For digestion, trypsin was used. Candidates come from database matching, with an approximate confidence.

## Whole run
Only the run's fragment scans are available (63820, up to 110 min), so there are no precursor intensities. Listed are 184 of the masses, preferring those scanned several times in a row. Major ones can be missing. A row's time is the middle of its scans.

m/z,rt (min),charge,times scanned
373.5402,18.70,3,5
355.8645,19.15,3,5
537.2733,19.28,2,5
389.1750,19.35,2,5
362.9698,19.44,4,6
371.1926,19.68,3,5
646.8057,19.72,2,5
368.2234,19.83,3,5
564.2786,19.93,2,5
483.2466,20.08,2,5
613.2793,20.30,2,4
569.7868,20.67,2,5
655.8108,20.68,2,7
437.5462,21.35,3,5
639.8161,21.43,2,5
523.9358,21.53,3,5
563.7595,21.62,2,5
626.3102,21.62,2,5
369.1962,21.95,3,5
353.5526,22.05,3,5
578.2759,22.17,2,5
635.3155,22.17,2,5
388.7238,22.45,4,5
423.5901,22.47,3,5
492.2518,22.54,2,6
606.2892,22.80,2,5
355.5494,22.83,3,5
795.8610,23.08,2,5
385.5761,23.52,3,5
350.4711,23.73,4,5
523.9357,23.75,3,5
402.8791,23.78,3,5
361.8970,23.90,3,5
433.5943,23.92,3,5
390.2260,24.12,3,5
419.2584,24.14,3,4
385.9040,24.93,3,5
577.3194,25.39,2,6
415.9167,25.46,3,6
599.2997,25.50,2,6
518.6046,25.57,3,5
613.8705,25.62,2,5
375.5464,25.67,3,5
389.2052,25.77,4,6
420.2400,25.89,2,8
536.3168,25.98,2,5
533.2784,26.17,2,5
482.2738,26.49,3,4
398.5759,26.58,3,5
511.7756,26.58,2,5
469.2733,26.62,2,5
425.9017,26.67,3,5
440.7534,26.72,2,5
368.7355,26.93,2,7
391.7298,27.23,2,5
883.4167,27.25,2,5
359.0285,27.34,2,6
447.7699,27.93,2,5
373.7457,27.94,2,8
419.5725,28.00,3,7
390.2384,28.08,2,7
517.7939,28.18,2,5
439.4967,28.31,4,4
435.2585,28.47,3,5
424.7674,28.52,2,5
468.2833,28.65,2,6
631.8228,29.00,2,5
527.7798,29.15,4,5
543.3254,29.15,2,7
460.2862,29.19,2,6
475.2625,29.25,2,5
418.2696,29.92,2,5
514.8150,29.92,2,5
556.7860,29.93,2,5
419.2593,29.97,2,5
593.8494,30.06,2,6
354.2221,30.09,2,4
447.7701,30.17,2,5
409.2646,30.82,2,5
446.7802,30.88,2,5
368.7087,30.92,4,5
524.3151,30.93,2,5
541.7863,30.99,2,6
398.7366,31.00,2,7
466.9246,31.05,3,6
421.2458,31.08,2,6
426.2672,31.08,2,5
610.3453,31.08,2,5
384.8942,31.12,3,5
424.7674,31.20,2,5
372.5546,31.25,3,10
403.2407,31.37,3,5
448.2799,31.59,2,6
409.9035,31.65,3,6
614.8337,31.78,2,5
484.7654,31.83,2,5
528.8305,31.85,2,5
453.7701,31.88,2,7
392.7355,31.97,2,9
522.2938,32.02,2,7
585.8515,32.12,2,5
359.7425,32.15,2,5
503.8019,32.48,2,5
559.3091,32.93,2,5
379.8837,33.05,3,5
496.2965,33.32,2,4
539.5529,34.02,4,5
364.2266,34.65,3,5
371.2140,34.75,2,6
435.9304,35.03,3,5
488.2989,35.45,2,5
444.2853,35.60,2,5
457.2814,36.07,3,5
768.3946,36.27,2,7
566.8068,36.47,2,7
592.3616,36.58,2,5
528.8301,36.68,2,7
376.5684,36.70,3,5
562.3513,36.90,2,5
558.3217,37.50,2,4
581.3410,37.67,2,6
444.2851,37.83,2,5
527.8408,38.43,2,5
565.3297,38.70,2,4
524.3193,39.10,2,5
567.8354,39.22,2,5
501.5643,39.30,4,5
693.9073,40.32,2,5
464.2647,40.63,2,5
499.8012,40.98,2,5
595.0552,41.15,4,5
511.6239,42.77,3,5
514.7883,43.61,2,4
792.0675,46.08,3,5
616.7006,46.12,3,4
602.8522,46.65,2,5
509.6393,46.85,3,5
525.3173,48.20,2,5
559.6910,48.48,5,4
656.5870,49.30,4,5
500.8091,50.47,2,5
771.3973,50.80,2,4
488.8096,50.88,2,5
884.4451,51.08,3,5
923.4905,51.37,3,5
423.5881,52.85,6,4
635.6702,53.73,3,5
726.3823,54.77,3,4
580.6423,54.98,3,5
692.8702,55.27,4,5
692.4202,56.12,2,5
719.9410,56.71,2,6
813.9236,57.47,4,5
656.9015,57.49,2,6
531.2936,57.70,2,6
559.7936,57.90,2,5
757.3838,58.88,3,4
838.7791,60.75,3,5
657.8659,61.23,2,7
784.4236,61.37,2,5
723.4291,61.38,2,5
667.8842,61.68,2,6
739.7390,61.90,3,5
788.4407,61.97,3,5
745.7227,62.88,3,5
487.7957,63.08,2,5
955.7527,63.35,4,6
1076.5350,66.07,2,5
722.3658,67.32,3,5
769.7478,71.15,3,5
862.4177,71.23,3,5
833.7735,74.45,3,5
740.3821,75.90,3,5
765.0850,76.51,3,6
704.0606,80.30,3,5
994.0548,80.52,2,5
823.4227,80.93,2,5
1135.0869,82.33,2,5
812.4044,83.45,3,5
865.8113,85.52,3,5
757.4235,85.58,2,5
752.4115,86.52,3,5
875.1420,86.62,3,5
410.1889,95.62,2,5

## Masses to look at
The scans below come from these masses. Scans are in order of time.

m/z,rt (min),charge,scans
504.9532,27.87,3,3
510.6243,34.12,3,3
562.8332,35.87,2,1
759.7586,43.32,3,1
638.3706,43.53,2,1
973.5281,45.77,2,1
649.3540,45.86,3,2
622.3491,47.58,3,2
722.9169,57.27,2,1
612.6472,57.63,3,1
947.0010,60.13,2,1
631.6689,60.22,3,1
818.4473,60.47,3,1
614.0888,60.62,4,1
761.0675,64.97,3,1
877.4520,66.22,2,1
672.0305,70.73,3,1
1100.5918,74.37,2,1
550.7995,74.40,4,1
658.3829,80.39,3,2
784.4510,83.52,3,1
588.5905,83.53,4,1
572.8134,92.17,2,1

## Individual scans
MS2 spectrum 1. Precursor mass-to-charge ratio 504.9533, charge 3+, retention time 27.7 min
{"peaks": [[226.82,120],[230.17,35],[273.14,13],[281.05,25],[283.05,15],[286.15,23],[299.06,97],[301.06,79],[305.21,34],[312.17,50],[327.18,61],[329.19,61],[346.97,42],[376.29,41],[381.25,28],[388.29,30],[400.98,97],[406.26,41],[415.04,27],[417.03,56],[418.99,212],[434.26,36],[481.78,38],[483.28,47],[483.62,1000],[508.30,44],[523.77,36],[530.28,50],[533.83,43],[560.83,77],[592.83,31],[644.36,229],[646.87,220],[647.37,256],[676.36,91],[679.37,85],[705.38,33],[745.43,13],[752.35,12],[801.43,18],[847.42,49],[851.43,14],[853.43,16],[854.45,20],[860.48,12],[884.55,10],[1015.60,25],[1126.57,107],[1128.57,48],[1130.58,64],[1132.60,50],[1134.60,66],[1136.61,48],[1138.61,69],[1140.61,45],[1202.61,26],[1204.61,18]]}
Explained peaks:
m/z 329.19: y3 +PGR
m/z 381.25: y4^2 +K[+304.2071]
m/z 483.28: y6^2 +GM[+15.9949]
m/z 434.26: b1 +[+304.2071]-E
m/z 752.35: b5
m/z 592.83: b6^2 +K[+304.2071]
m/z 312.17: y3-17
m/z 1015.60: y8-64
m/z 406.26: a1
m/z 483.62: precursor-64^3
m/z 305.21: cleaved tag
Sequence: [+304.2071]-EGGGM[+15.9949]K[+304.2071]PGR, 90%

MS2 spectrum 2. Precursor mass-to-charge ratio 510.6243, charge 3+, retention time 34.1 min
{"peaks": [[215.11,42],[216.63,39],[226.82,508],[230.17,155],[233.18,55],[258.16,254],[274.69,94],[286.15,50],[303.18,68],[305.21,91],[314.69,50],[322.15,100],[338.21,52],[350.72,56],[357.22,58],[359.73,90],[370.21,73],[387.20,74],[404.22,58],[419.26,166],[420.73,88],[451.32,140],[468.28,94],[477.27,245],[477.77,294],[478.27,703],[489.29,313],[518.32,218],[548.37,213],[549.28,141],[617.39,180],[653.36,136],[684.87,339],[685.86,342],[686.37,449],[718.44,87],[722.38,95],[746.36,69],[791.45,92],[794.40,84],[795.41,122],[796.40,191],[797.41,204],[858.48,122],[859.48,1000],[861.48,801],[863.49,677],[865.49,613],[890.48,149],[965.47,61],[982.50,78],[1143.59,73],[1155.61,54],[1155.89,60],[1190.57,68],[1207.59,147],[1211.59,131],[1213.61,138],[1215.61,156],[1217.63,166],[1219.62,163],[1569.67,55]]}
Explained peaks:
m/z 451.32: y1 +K[+304.2071]
m/z 548.37: y2 +P
m/z 274.69: y2^2
m/z 791.45: y4 +EN
m/z 468.28: b1 +[+304.2071]-Y
m/z 370.21: b3^2 +RD
m/z 982.50: b5 +EN
m/z 722.38: b3-17
m/z 965.47: b5-17
m/z 305.21: cleaved tag
Sequence: [+304.2071]-YRDENPK[+304.2071], 50%
Likely interfering peptide: [+304.2071]-NVVTAGR (2+, m/z 510.81): y3 303.18, y4 404.22, b2 518.32, b3 617.39, b4 718.44

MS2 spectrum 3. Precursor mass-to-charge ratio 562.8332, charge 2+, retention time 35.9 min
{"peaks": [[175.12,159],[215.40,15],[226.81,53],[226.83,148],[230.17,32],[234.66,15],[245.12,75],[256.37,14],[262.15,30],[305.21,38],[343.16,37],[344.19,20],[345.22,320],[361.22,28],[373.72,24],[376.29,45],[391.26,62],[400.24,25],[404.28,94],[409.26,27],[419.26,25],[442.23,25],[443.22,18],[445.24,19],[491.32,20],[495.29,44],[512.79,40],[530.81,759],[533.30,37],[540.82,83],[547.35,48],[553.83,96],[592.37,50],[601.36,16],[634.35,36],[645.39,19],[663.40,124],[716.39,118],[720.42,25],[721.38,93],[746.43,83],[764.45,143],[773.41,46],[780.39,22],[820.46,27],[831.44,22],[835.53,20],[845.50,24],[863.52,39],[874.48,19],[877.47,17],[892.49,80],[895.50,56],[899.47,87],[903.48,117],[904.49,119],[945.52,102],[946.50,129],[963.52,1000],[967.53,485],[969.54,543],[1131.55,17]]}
Explained peaks:
m/z 175.12: y1 +R
m/z 262.15: y2 +S
m/z 361.22: y3 +V
m/z 533.30: y5 +AT
m/z 634.35: y6 +T
m/z 721.38: y7 +S
m/z 404.28: b1 +[+304.2071]-V
m/z 491.32: b2 +S
m/z 592.37: b3 +T
m/z 663.40: b4 +A
m/z 764.45: b5 +T
m/z 863.52: b6 +V
m/z 245.12: y2-17
m/z 344.19: y3-17
m/z 445.24: y4-17
m/z 645.39: b4-18
m/z 746.43: b5-18
m/z 845.50: b6-18
m/z 376.29: a1
m/z 835.53: a6
m/z 553.83: precursor-18^2
m/z 305.21: cleaved tag
Sequence: [+304.2071]-VSTATVSR, 99%

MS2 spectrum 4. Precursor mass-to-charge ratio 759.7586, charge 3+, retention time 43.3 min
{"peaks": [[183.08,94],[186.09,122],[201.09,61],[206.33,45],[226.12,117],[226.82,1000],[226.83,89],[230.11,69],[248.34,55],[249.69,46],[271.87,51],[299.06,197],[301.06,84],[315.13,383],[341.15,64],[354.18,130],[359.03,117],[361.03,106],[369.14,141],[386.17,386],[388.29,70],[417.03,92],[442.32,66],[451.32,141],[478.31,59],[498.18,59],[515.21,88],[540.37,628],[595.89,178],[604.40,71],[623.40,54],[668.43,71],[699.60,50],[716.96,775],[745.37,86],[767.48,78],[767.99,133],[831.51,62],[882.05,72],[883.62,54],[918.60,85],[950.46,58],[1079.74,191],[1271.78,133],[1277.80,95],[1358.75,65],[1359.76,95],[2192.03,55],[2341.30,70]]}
Explained peaks:
m/z 451.32: y1 +K[+304.2071]
m/z 883.62: y2 +K[+304.2071]
m/z 442.32: y2^2
m/z 1079.74: y4 +PV
m/z 540.37: y4^2
m/z 604.40: y5^2 +Q
m/z 668.43: y6^2 +Q
m/z 716.96: y7^2 +P
m/z 767.48: y8^2 +T
m/z 831.51: y9^2 +Q
m/z 201.09: b2 +[+42.0106]-SA
m/z 315.13: b3 +N
m/z 386.17: b4 +A
m/z 515.21: b5 +E
m/z 595.89: y5-17^2
m/z 183.08: b2-18
m/z 369.14: b4-17
m/z 498.18: b5-17
m/z 186.09: internal AN
m/z 226.12: internal PQ
m/z 230.11: internal TQ
m/z 354.18: internal PQQ
m/z 767.99: y8^2 isotope
Sequence: [+42.0106]-SANAETQTPQQPVK[+304.2071]K[+304.2071], 99%

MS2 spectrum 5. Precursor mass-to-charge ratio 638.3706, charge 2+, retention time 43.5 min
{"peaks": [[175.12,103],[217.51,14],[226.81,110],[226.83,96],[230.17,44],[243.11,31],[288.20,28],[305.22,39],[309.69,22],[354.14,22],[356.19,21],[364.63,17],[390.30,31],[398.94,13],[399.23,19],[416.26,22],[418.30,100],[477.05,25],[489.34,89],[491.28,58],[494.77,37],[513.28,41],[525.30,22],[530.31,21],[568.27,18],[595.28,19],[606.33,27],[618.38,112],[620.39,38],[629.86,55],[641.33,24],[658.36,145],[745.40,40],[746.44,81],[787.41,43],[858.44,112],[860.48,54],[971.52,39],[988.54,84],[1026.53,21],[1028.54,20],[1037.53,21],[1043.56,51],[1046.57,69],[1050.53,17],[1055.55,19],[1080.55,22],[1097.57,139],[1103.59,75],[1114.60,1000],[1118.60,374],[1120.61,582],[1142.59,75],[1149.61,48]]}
Explained peaks:
m/z 175.12: y1 +R
m/z 288.20: y2 +L
m/z 416.26: y3 +Q
m/z 530.31: y4 +N
m/z 658.36: y5 +Q
m/z 787.41: y6 +E
m/z 858.44: y7 +A
m/z 418.30: b1 +[+304.2071]-L
m/z 489.34: b2 +A
m/z 618.38: b3 +E
m/z 746.44: b4 +Q
m/z 860.48: b5 +N
m/z 988.54: b6 +Q
m/z 399.23: y3-17
m/z 513.28: y4-17
m/z 641.33: y5-17
m/z 971.52: b6-17
m/z 390.30: a1
m/z 629.86: precursor-17^2
m/z 356.19: internal NQL
m/z 305.22: cleaved tag
Sequence: [+304.2071]-LAEQNQLR, 99%

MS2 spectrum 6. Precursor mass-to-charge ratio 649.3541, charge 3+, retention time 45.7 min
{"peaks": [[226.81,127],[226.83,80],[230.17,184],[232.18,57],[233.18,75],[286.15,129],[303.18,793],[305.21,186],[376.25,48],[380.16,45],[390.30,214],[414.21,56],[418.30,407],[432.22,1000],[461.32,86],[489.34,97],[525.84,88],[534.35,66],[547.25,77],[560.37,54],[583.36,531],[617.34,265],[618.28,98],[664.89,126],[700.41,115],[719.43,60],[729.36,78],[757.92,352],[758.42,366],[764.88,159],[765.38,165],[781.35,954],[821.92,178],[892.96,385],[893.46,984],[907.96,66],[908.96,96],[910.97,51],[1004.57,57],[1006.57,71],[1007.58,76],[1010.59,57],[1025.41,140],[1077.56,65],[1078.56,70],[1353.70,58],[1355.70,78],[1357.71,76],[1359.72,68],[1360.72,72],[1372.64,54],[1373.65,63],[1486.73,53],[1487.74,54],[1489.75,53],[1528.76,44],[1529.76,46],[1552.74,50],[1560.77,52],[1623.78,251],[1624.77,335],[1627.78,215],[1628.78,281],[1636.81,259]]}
Explained peaks:
m/z 303.18: y2 +QR
m/z 432.22: y3 +E
m/z 547.25: y4 +D
m/z 618.28: y5 +A
m/z 781.35: y6 +Y
m/z 1025.41: y8 +ED
m/z 729.36: y9^2 +K[+304.2071]
m/z 1528.76: y10 +A
m/z 764.88: y10^2
m/z 418.30: b1 +[+304.2071]-I
m/z 489.34: b2 +A
m/z 461.32: b3^2 +K[+304.2071]
m/z 525.84: b4^2 +E
m/z 583.36: b5^2 +D
m/z 664.89: b6^2 +Y
m/z 700.41: b7^2 +A
m/z 757.92: b8^2 +D
m/z 286.15: y2-17
m/z 414.21: y3-18
m/z 390.30: a1
m/z 305.21: cleaved tag
m/z 758.42: b8^2 isotope
m/z 765.38: y10^2 isotope
m/z 1529.76: y10 isotope
Sequence: [+304.2071]-IAK[+304.2071]EDYADEQR, 99%

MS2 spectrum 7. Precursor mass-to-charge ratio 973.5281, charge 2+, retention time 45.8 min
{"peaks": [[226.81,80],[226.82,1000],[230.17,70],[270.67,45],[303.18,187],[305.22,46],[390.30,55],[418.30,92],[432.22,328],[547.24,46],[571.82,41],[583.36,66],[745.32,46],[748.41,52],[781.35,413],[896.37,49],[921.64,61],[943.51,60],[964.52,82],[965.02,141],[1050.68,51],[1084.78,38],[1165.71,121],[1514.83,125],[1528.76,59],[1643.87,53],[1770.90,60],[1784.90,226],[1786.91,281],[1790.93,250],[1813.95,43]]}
The same neutral mass as scan 6, at another charge and at about the same time. The peaks in common include that scan's b1, b5^2, y2, y3, y4, y6 and y10.
Explained peaks:
m/z 303.18: y2 +QR
m/z 432.22: y3 +E
m/z 547.24: y4 +D
m/z 781.35: y6 +YA
m/z 896.37: y7 +D
m/z 1528.76: y10 +AK[+304.2071]E
m/z 418.30: b1 +[+304.2071]-I
m/z 921.64: b3 +AK[+304.2071]
m/z 1050.68: b4 +E
m/z 1165.71: b5 +D
m/z 583.36: b5^2
m/z 1514.83: b8 +YAD
m/z 1643.87: b9 +E
m/z 390.30: a1
m/z 964.52: precursor-18^2
m/z 965.02: precursor-17^2
m/z 305.22: cleaved tag
Sequence: [+304.2071]-IAK[+304.2071]EDYADEQR, 99%

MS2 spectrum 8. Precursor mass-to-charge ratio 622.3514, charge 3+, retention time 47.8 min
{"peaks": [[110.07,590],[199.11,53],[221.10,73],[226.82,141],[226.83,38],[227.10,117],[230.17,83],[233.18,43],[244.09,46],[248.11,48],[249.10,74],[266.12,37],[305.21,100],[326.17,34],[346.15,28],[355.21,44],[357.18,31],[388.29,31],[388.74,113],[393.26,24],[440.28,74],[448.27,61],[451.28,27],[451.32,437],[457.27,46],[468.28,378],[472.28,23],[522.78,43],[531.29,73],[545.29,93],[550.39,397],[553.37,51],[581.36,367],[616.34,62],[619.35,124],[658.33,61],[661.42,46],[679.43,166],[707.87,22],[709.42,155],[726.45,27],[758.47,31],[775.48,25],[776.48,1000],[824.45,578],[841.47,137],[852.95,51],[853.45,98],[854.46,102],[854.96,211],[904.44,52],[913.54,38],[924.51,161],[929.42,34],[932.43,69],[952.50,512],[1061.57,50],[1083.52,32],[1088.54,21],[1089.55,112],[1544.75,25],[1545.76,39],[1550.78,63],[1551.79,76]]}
Explained peaks:
m/z 451.32: y1 +K[+304.2071]
m/z 550.39: y2 +V
m/z 679.43: y3 +E
m/z 776.48: y4 +P
m/z 388.74: y4^2
m/z 913.54: y5 +H
m/z 457.27: y5^2
m/z 468.28: b1 +[+304.2071]-Y
m/z 581.36: b2 +I
m/z 709.42: b3 +Q
m/z 824.45: b4 +D
m/z 952.50: b5 +Q
m/z 1089.55: b6 +H
m/z 545.29: b6^2
m/z 658.33: b8^2 +PE
m/z 707.87: b9^2 +V
m/z 661.42: y3-18
m/z 758.47: y4-18
m/z 448.27: y5-18^2
m/z 440.28: a1
m/z 553.37: a2
m/z 924.51: a5
m/z 1061.57: a6
m/z 616.34: precursor-18^3
m/z 199.11: internal PE-28
m/z 227.10: internal PE
m/z 244.09: internal QD
m/z 266.12: internal QH
m/z 326.17: internal PEV
m/z 357.18: internal IQD
m/z 110.07: Imm-H
m/z 305.21: cleaved tag
Sequence: [+304.2071]-YIQDQHPEVK[+304.2071], 99%

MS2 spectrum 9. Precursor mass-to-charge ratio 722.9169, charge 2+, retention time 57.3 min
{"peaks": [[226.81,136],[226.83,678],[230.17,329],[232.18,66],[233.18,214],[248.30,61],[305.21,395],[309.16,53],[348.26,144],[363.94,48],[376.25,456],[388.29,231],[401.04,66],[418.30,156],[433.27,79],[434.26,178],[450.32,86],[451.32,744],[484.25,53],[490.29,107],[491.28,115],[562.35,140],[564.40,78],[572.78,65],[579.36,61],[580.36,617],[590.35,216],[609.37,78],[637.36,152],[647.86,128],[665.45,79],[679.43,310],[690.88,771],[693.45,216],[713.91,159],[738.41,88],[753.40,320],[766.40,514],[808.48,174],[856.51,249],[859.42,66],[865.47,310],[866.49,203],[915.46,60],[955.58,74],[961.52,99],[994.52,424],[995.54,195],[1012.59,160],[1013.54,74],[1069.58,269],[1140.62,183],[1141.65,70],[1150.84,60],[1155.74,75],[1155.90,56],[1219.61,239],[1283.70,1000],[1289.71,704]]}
Explained peaks:
m/z 451.32: y1 +K[+304.2071]
m/z 580.36: y2 +E
m/z 679.43: y3 +V
m/z 808.48: y4 +E
m/z 1069.58: y7 +GGF
m/z 376.25: b1 +[+304.2071]-A
m/z 433.27: b2 +G
m/z 490.29: b3 +G
m/z 637.36: b4 +F
m/z 766.40: b5 +E
m/z 865.47: b6 +V
m/z 994.52: b7 +E
m/z 562.35: y2-18
m/z 995.54: y6-17
m/z 348.26: a1
m/z 609.37: a4
m/z 738.41: a5
m/z 713.91: precursor-18^2
m/z 305.21: cleaved tag
Sequence: [+304.2071]-AGGFEVEK[+304.2071], 99%

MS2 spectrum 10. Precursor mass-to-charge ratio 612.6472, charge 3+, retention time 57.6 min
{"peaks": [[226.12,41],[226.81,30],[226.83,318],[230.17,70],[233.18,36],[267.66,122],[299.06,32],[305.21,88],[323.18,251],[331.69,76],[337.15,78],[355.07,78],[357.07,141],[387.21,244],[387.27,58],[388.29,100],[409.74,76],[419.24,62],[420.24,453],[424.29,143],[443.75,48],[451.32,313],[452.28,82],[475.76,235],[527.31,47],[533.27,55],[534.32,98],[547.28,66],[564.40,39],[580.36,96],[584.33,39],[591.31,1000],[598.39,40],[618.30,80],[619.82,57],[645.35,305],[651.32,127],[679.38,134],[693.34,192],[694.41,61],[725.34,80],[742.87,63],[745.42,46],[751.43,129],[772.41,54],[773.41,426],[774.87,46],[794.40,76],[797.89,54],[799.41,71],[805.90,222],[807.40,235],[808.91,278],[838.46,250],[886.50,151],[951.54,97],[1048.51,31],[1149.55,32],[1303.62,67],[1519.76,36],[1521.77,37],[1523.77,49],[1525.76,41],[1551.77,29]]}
Explained peaks:
m/z 387.27: y3 +VLR
m/z 679.38: y5 +YE
m/z 794.40: y6 +D
m/z 475.76: y7^2 +R
m/z 533.27: y8^2 +D
m/z 452.28: b1 +[+304.2071]-F
m/z 725.34: b9^2
m/z 774.87: b10^2 +V
m/z 1048.51: y8-17
m/z 1149.55: y9-17
m/z 424.29: a1
m/z 591.31: precursor-64^3
m/z 305.21: cleaved tag
Sequence: [+304.2071]-FM[+15.9949]ATDRDYEVLR, 90%
Likely interfering peptide: [+304.2071]-DPQQIISGNEK[+304.2071] (3+, m/z 613.02): y1 451.32, y2 580.36, b3 645.35, y3 694.41, y4 751.43, b4 773.41, y5 838.46, b5 886.50, y6 951.54

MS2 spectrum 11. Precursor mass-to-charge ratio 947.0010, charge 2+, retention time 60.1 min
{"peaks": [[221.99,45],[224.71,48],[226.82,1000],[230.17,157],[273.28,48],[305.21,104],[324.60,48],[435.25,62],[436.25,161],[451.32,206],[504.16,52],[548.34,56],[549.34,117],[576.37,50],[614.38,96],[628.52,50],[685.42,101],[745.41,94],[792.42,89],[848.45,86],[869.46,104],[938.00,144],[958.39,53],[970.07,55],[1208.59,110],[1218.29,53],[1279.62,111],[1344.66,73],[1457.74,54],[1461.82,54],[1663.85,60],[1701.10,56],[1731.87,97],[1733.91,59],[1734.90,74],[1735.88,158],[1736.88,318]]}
Explained peaks:
m/z 451.32: y1 +K[+304.2071]
m/z 614.38: y2 +Y
m/z 685.42: y3 +A
m/z 1344.66: y10
m/z 1457.74: y11 +L
m/z 436.25: b1 +[+304.2071]-M
m/z 549.34: b2 +L
m/z 792.42: b5 +GGE
m/z 1208.59: b9
m/z 1279.62: b10 +A
m/z 938.00: precursor-18^2
m/z 305.21: cleaved tag
Sequence: [+304.2071]-MLGGEGTEEAYK[+304.2071], 99%

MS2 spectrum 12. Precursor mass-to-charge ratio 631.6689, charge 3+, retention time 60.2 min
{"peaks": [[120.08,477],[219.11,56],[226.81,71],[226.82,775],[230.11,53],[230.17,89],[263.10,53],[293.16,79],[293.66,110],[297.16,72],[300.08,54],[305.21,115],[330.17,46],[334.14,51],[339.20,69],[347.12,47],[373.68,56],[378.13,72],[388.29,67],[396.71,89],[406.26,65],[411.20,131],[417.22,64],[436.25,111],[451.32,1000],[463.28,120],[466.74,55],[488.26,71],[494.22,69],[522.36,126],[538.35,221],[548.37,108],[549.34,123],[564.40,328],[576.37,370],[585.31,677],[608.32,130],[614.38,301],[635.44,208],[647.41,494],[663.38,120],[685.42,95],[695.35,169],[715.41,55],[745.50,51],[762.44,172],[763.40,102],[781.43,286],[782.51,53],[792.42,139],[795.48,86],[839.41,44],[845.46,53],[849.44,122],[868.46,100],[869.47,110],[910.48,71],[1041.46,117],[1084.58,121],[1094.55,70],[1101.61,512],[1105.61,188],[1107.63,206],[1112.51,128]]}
Same neutral mass as scan 11, in a different charge state and at about the same time. Recurring here: that scan's b1, b2, b5, y1, y2 and y3.
Explained peaks:
m/z 451.32: y1 +K[+304.2071]
m/z 614.38: y2 +Y
m/z 685.42: y3 +A
m/z 436.25: b1 +[+304.2071]-M
m/z 549.34: b2 +L
m/z 663.38: b4 +GG
m/z 792.42: b5 +E
m/z 849.44: b6 +G
m/z 305.21: cleaved tag
Sequence: [+304.2071]-MLGGEGTEEAYK[+304.2071], 99%
Likely interfering peptide: [+304.2071]-TGIAFDDSPVPAQNR (3+, m/z 631.33): y3 417.22, b2 463.28, y4 488.26, b3 576.37, y5 585.31, b4 647.41, y7 781.43, y8 868.46

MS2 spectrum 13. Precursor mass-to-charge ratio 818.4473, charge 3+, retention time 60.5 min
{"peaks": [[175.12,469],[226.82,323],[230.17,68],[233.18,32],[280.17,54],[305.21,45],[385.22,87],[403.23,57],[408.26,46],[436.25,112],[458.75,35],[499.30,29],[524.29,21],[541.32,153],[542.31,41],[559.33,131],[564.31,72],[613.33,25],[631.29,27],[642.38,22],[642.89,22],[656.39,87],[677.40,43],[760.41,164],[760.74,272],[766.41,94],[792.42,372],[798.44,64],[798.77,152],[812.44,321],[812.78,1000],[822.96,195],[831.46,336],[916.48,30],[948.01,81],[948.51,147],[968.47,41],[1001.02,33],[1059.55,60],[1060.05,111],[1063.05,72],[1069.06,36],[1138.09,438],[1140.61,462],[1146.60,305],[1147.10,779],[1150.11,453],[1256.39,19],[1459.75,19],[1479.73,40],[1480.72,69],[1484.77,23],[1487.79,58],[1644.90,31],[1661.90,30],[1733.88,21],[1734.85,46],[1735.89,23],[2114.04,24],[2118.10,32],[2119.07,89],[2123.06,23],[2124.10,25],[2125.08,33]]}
Explained peaks:
m/z 175.12: y1 +R
m/z 403.23: y3 +LD
m/z 559.33: y4 +R
m/z 280.17: y4^2
m/z 916.48: y7 +ELD
m/z 458.75: y7^2
m/z 1661.90: y11
m/z 831.46: y11^2
m/z 436.25: b1 +[+304.2071]-M
m/z 564.31: b2 +Q
m/z 677.40: b3 +I
m/z 792.42: b4 +D
m/z 656.39: b6^2 +SK[+304.2071]
m/z 948.01: b11^2
m/z 385.22: y3-18
m/z 541.32: y4-18
m/z 542.31: y4-17
m/z 1644.90: y11-17
m/z 408.26: a1
m/z 812.44: precursor-18^3
m/z 812.78: precursor-17^3
m/z 305.21: cleaved tag
m/z 948.51: b11^2 isotope
Sequence: [+304.2071]-MQIDSK[+304.2071]PEELDRLDR, 99%

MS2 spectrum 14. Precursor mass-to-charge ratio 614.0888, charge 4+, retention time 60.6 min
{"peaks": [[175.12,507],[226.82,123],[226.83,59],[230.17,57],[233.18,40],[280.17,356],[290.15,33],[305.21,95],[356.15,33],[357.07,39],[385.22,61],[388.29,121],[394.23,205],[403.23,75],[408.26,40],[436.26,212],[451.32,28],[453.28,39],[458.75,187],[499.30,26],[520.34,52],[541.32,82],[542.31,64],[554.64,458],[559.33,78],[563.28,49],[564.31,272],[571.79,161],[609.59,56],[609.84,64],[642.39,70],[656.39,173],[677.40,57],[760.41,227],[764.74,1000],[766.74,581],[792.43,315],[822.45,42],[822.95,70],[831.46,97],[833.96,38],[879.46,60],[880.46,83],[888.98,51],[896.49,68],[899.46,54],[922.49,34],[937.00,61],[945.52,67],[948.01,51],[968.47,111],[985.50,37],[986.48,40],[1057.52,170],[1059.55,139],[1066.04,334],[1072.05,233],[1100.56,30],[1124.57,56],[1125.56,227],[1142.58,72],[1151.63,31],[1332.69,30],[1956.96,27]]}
Same neutral mass as scan 13, at another charge and at about the same time. Recurring here: scan 13's b6^2, b11^2, y1, y3, y4, y4^2, y7^2 and y11^2.
Explained peaks:
m/z 175.12: y1 +R
m/z 290.15: y2 +D
m/z 403.23: y3 +L
m/z 559.33: y4 +R
m/z 280.17: y4^2
m/z 394.23: y6^2 +LD
m/z 458.75: y7^2 +E
m/z 1142.58: y9 +PE
m/z 571.79: y9^2
m/z 831.46: y11^2 +SK[+304.2071]
m/z 554.64: y11^3
m/z 888.98: y12^2 +D
m/z 945.52: y13^2 +I
m/z 436.26: b1 +[+304.2071]-M
m/z 564.31: b2 +Q
m/z 677.40: b3 +I
m/z 792.43: b4 +D
m/z 879.46: b5 +S
m/z 656.39: b6^2 +K[+304.2071]
m/z 833.96: b9^2 +PEE
m/z 948.01: b11^2 +LD
m/z 760.41: b14^3 +RLD
m/z 385.22: y3-18
m/z 541.32: y4-18
m/z 542.31: y4-17
m/z 899.46: y7-17
m/z 1124.57: y9-18
m/z 1125.56: y9-17
m/z 563.28: y9-17^2
m/z 822.45: y11-18^2
m/z 822.95: y11-17^2
m/z 880.46: y12-17^2
m/z 937.00: y13-17^2
m/z 408.26: a1
m/z 609.59: precursor-18^4
m/z 609.84: precursor-17^4
m/z 356.15: internal PEE
m/z 520.34: internal SK[+304.2071]
m/z 305.21: cleaved tag
Sequence: [+304.2071]-MQIDSK[+304.2071]PEELDRLDR, 99%

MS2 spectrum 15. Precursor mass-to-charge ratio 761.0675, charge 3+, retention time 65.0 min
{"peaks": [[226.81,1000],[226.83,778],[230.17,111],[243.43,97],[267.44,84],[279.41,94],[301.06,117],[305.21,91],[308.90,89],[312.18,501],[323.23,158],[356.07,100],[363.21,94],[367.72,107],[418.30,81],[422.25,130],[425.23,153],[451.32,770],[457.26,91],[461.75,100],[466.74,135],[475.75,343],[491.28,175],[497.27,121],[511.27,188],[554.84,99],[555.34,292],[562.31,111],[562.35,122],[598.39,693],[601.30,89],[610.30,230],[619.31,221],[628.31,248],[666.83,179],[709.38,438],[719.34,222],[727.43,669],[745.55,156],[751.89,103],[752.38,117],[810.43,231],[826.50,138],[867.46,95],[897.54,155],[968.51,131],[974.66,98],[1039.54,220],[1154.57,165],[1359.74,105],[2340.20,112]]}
Explained peaks:
m/z 451.32: y1 +K[+304.2071]
m/z 598.39: y2 +F
m/z 727.43: y3 +E
m/z 826.50: y4 +V
m/z 897.54: y5 +A
m/z 418.30: b1 +[+304.2071]-L
m/z 562.35: b3 +SG
m/z 709.38: b4 +M[+15.9949]
m/z 810.43: b5 +T
m/z 867.46: b6 +G
m/z 968.51: b7 +T
m/z 1039.54: b8 +A
m/z 1154.57: b9 +D
m/z 305.21: cleaved tag
Sequence: [+304.2071]-LSGM[+15.9949]TGTADTEAVEFK[+304.2071], 99%

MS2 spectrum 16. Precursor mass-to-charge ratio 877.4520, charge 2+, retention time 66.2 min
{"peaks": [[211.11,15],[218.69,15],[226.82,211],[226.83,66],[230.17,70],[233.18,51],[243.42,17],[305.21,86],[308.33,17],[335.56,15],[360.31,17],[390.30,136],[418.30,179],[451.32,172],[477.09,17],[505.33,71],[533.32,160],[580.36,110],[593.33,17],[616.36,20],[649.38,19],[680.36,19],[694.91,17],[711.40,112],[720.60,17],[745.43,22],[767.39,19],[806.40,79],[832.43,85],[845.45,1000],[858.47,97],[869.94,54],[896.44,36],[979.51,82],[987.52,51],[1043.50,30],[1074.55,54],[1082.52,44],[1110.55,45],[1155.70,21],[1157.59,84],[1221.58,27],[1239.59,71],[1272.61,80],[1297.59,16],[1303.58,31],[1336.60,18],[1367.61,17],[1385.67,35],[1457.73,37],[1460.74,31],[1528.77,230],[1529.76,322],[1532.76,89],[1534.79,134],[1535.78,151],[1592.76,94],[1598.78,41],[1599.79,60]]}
Explained peaks:
m/z 451.32: y1 +K[+304.2071]
m/z 580.36: y2 +E
m/z 711.40: y3 +M
m/z 858.47: y4 +F
m/z 987.52: y5 +E
m/z 1074.55: y6 +S
m/z 1221.58: y7 +M[+15.9949]
m/z 1336.60: y8 +D
m/z 418.30: b1 +[+304.2071]-I
m/z 533.32: b2 +D
m/z 680.36: b3 +M[+15.9949]
m/z 767.39: b4 +S
m/z 896.44: b5 +E
m/z 1043.50: b6 +F
m/z 1303.58: b8 +ME
m/z 1272.61: y8-64
m/z 616.36: b3-64
m/z 832.43: b5-64
m/z 979.51: b6-64
m/z 1110.55: b7-64
m/z 1239.59: b8-64
m/z 390.30: a1
m/z 505.33: a2
m/z 845.45: precursor-64^2
m/z 305.21: cleaved tag
Sequence: [+304.2071]-IDM[+15.9949]SEFMEK[+304.2071], 99%

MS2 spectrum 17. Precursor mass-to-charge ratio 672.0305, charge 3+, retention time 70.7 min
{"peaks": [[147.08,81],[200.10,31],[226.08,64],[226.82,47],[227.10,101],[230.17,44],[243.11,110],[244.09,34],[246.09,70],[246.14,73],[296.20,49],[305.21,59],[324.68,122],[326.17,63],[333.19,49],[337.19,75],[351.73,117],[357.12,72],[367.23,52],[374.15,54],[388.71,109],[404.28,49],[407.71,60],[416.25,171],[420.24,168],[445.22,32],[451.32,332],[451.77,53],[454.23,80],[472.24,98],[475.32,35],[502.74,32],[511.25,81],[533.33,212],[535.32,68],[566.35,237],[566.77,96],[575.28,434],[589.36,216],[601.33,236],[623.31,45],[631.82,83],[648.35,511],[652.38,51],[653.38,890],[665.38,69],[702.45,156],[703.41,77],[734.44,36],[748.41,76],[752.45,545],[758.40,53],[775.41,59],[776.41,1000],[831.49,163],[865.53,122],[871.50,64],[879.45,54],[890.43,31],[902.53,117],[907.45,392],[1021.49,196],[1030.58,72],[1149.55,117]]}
Explained peaks:
m/z 451.32: y1 +K[+304.2071]
m/z 566.35: y2 +D
m/z 653.38: y3 +S
m/z 752.45: y4 +V
m/z 865.53: y5 +L
m/z 420.24: b1 +[+304.2071]-D
m/z 533.33: b2 +L
m/z 648.35: b3 +D
m/z 776.41: b4 +Q
m/z 907.45: b5 +M
m/z 1021.49: b6 +N
m/z 1149.55: b7 +Q
m/z 734.44: y4-18
m/z 758.40: b4-18
m/z 890.43: b5-17
m/z 748.41: a4
m/z 879.45: a5
m/z 243.11: internal NQ
m/z 244.09: internal DQ
m/z 246.09: internal MN
m/z 374.15: internal QMN
m/z 305.21: cleaved tag
Sequence: [+304.2071]-DLDQMNQLVSDK[+304.2071], 99%

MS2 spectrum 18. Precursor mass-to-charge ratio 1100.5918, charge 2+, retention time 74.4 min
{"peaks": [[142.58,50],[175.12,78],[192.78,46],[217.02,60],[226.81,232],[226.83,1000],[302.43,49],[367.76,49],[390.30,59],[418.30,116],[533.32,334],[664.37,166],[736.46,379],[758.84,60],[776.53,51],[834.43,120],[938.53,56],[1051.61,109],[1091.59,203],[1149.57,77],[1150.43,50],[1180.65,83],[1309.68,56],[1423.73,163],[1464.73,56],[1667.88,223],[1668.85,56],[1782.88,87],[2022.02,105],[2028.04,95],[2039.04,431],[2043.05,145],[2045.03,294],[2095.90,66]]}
Explained peaks:
m/z 175.12: y1 +R
m/z 736.46: y3 +K[+304.2071]E
m/z 1051.61: y6 +LSD
m/z 1180.65: y7 +E
m/z 1309.68: y8 +E
m/z 1423.73: y9 +N
m/z 1667.88: y11 +ML
m/z 834.43: y11^2
m/z 1782.88: y12 +D
m/z 418.30: b1 +[+304.2071]-L
m/z 533.32: b2 +D
m/z 664.37: b3 +M
m/z 1149.57: b7
m/z 1464.73: b10 +LSD
m/z 390.30: a1
m/z 1091.59: precursor-18^2
Sequence: [+304.2071]-LDMLNEELSDK[+304.2071]ER, 99%

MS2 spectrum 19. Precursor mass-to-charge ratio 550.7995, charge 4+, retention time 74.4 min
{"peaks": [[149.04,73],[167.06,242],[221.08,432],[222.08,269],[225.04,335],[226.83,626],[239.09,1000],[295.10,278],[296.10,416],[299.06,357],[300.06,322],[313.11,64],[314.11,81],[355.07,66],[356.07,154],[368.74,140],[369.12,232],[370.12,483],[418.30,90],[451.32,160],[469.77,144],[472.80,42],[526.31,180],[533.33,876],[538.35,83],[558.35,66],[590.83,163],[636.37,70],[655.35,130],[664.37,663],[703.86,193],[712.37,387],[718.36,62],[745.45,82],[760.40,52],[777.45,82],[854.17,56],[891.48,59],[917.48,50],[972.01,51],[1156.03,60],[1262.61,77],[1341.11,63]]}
The same neutral mass as scan 18, in a different charge state and at about the same time. The peaks in common include that scan's b1, b2 and b3.
Explained peaks:
m/z 368.74: y3^2 +K[+304.2071]ER
m/z 469.77: y5^2 +SD
m/z 526.31: y6^2 +L
m/z 590.83: y7^2 +E
m/z 655.35: y8^2 +E
m/z 712.37: y9^2 +N
m/z 418.30: b1 +[+304.2071]-L
m/z 533.33: b2 +D
m/z 664.37: b3 +M
m/z 777.45: b4 +L
m/z 703.86: y9-17^2
m/z 760.40: y10-17^2
m/z 636.37: a3
Sequence: [+304.2071]-LDMLNEELSDK[+304.2071]ER, 99%

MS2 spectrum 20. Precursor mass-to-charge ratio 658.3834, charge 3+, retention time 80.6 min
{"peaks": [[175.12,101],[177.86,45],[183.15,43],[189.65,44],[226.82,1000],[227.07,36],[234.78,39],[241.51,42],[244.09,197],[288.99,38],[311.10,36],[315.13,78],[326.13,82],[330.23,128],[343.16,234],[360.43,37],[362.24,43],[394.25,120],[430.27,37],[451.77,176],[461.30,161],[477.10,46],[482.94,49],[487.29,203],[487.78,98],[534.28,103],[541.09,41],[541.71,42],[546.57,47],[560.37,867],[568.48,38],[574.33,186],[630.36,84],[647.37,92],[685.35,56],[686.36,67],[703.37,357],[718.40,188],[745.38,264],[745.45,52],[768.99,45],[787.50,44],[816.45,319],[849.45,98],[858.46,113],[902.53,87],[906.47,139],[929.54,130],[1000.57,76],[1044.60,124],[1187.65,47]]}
Explained peaks:
m/z 175.12: y1 +R
m/z 430.27: y4 +AAI
m/z 487.29: y5 +G
m/z 574.33: y6 +S
m/z 703.37: y7 +E
m/z 816.45: y8 +L
m/z 929.54: y9 +L
m/z 1000.57: y10 +A
m/z 362.24: b1 +[+304.2071]-G
m/z 461.30: b2 +V
m/z 560.37: b3 +V
m/z 787.50: b5 +VQ
m/z 902.53: b6 +D
m/z 1044.60: b8 +AA
m/z 685.35: y7-18
m/z 686.36: y7-17
m/z 244.09: internal QD
m/z 315.13: internal QDA
m/z 343.16: internal VQD
Sequence: [+304.2071]-GVVVQDAALLESGAAIR, 99%

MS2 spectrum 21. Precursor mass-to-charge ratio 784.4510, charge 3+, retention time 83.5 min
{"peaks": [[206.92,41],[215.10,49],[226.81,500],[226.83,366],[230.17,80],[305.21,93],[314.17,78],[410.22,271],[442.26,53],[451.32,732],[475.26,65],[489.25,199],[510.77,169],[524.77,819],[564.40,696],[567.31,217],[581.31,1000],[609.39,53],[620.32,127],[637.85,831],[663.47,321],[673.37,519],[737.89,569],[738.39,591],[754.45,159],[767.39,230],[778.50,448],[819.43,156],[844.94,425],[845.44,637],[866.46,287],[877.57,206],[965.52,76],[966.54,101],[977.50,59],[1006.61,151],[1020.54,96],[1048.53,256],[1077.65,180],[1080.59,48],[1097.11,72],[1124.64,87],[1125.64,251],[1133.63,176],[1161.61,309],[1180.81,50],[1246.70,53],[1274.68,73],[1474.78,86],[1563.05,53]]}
Explained peaks:
m/z 451.32: y1 +K[+304.2071]
m/z 564.40: y2 +L
m/z 663.47: y3 +V
m/z 778.50: y4 +D
m/z 877.57: y5 +V
m/z 1006.61: y6 +E
m/z 1077.65: y7 +A
m/z 819.43: b5
m/z 410.22: b5^2
m/z 977.50: b7 +AS
m/z 489.25: b7^2
m/z 1048.53: b8 +A
m/z 524.77: b8^2
m/z 1161.61: b9 +I
m/z 581.31: b9^2
m/z 637.85: b10^2 +L
m/z 673.37: b11^2 +A
m/z 1474.78: b12 +E
m/z 737.89: b12^2
m/z 844.94: b14^2 +VD
m/z 1020.54: a8
m/z 1133.63: a9
m/z 215.10: internal VD
m/z 314.17: internal LAE
m/z 305.21: cleaved tag
m/z 738.39: b12^2 isotope
m/z 845.44: b14^2 isotope
Sequence: [+304.2071]-REGGDASAILAEVDVLK[+304.2071], 99%
Likely interfering peptide: [+304.2071]-EADFVVMEPTATPLQQLR (3+, m/z 783.75): b3 620.32, y6 754.45, b4 767.39, b5 866.46, b6 965.52, y10 1124.64

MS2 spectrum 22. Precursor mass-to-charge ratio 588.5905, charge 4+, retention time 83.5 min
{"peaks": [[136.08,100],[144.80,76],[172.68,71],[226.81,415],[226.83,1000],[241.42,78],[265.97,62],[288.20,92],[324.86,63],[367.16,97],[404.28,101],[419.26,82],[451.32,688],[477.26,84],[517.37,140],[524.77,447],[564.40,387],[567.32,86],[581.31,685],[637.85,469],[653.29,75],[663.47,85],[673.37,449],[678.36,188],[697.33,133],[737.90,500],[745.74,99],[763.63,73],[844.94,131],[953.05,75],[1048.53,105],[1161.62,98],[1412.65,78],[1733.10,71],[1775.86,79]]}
Same neutral mass as scan 21, at another charge and at about the same time. Recurring here: scan 21's b9^2, b10^2, b11^2, b12^2, b14^2, y1, y2 and y3.
Explained peaks:
m/z 451.32: y1 +K[+304.2071]
m/z 564.40: y2 +L
m/z 663.47: y3 +V
m/z 1048.53: b8
m/z 524.77: b8^2
m/z 1161.62: b9 +I
m/z 581.31: b9^2
m/z 637.85: b10^2 +L
m/z 673.37: b11^2 +A
m/z 737.90: b12^2 +E
m/z 844.94: b14^2 +VD
Sequence: [+304.2071]-REGGDASAILAEVDVLK[+304.2071], 99%

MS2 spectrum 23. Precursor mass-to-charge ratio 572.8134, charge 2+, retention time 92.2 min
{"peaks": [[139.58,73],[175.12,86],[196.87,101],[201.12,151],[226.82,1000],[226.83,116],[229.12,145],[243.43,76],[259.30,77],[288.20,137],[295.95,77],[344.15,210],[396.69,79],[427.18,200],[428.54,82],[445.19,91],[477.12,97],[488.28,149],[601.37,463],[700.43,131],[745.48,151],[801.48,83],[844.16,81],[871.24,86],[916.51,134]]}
Explained peaks: none
Sequence: none found

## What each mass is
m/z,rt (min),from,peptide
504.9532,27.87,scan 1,[+304.2071]-EGGGM[+15.9949]K[+304.2071]PGR
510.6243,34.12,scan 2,[+304.2071]-YRDENPK[+304.2071] (uncertain)
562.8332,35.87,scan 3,[+304.2071]-VSTATVSR
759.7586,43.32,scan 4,[+42.0106]-SANAETQTPQQPVK[+304.2071]K[+304.2071]
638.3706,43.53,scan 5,[+304.2071]-LAEQNQLR
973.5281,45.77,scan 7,[+304.2071]-IAK[+304.2071]EDYADEQR
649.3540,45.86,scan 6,[+304.2071]-IAK[+304.2071]EDYADEQR
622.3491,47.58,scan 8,[+304.2071]-YIQDQHPEVK[+304.2071]
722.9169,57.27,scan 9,[+304.2071]-AGGFEVEK[+304.2071]
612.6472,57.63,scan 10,[+304.2071]-FM[+15.9949]ATDRDYEVLR
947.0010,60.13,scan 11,[+304.2071]-MLGGEGTEEAYK[+304.2071]
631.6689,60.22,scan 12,[+304.2071]-MLGGEGTEEAYK[+304.2071]
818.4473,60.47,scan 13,[+304.2071]-MQIDSK[+304.2071]PEELDRLDR
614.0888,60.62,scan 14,[+304.2071]-MQIDSK[+304.2071]PEELDRLDR
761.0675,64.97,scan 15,[+304.2071]-LSGM[+15.9949]TGTADTEAVEFK[+304.2071]
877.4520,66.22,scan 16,[+304.2071]-IDM[+15.9949]SEFMEK[+304.2071]
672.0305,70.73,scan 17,[+304.2071]-DLDQMNQLVSDK[+304.2071]
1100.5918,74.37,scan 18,[+304.2071]-LDMLNEELSDK[+304.2071]ER
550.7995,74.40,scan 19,[+304.2071]-LDMLNEELSDK[+304.2071]ER
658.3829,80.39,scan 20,[+304.2071]-GVVVQDAALLESGAAIR
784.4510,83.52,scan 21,[+304.2071]-REGGDASAILAEVDVLK[+304.2071]
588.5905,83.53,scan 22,[+304.2071]-REGGDASAILAEVDVLK[+304.2071]
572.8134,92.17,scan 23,unlabelled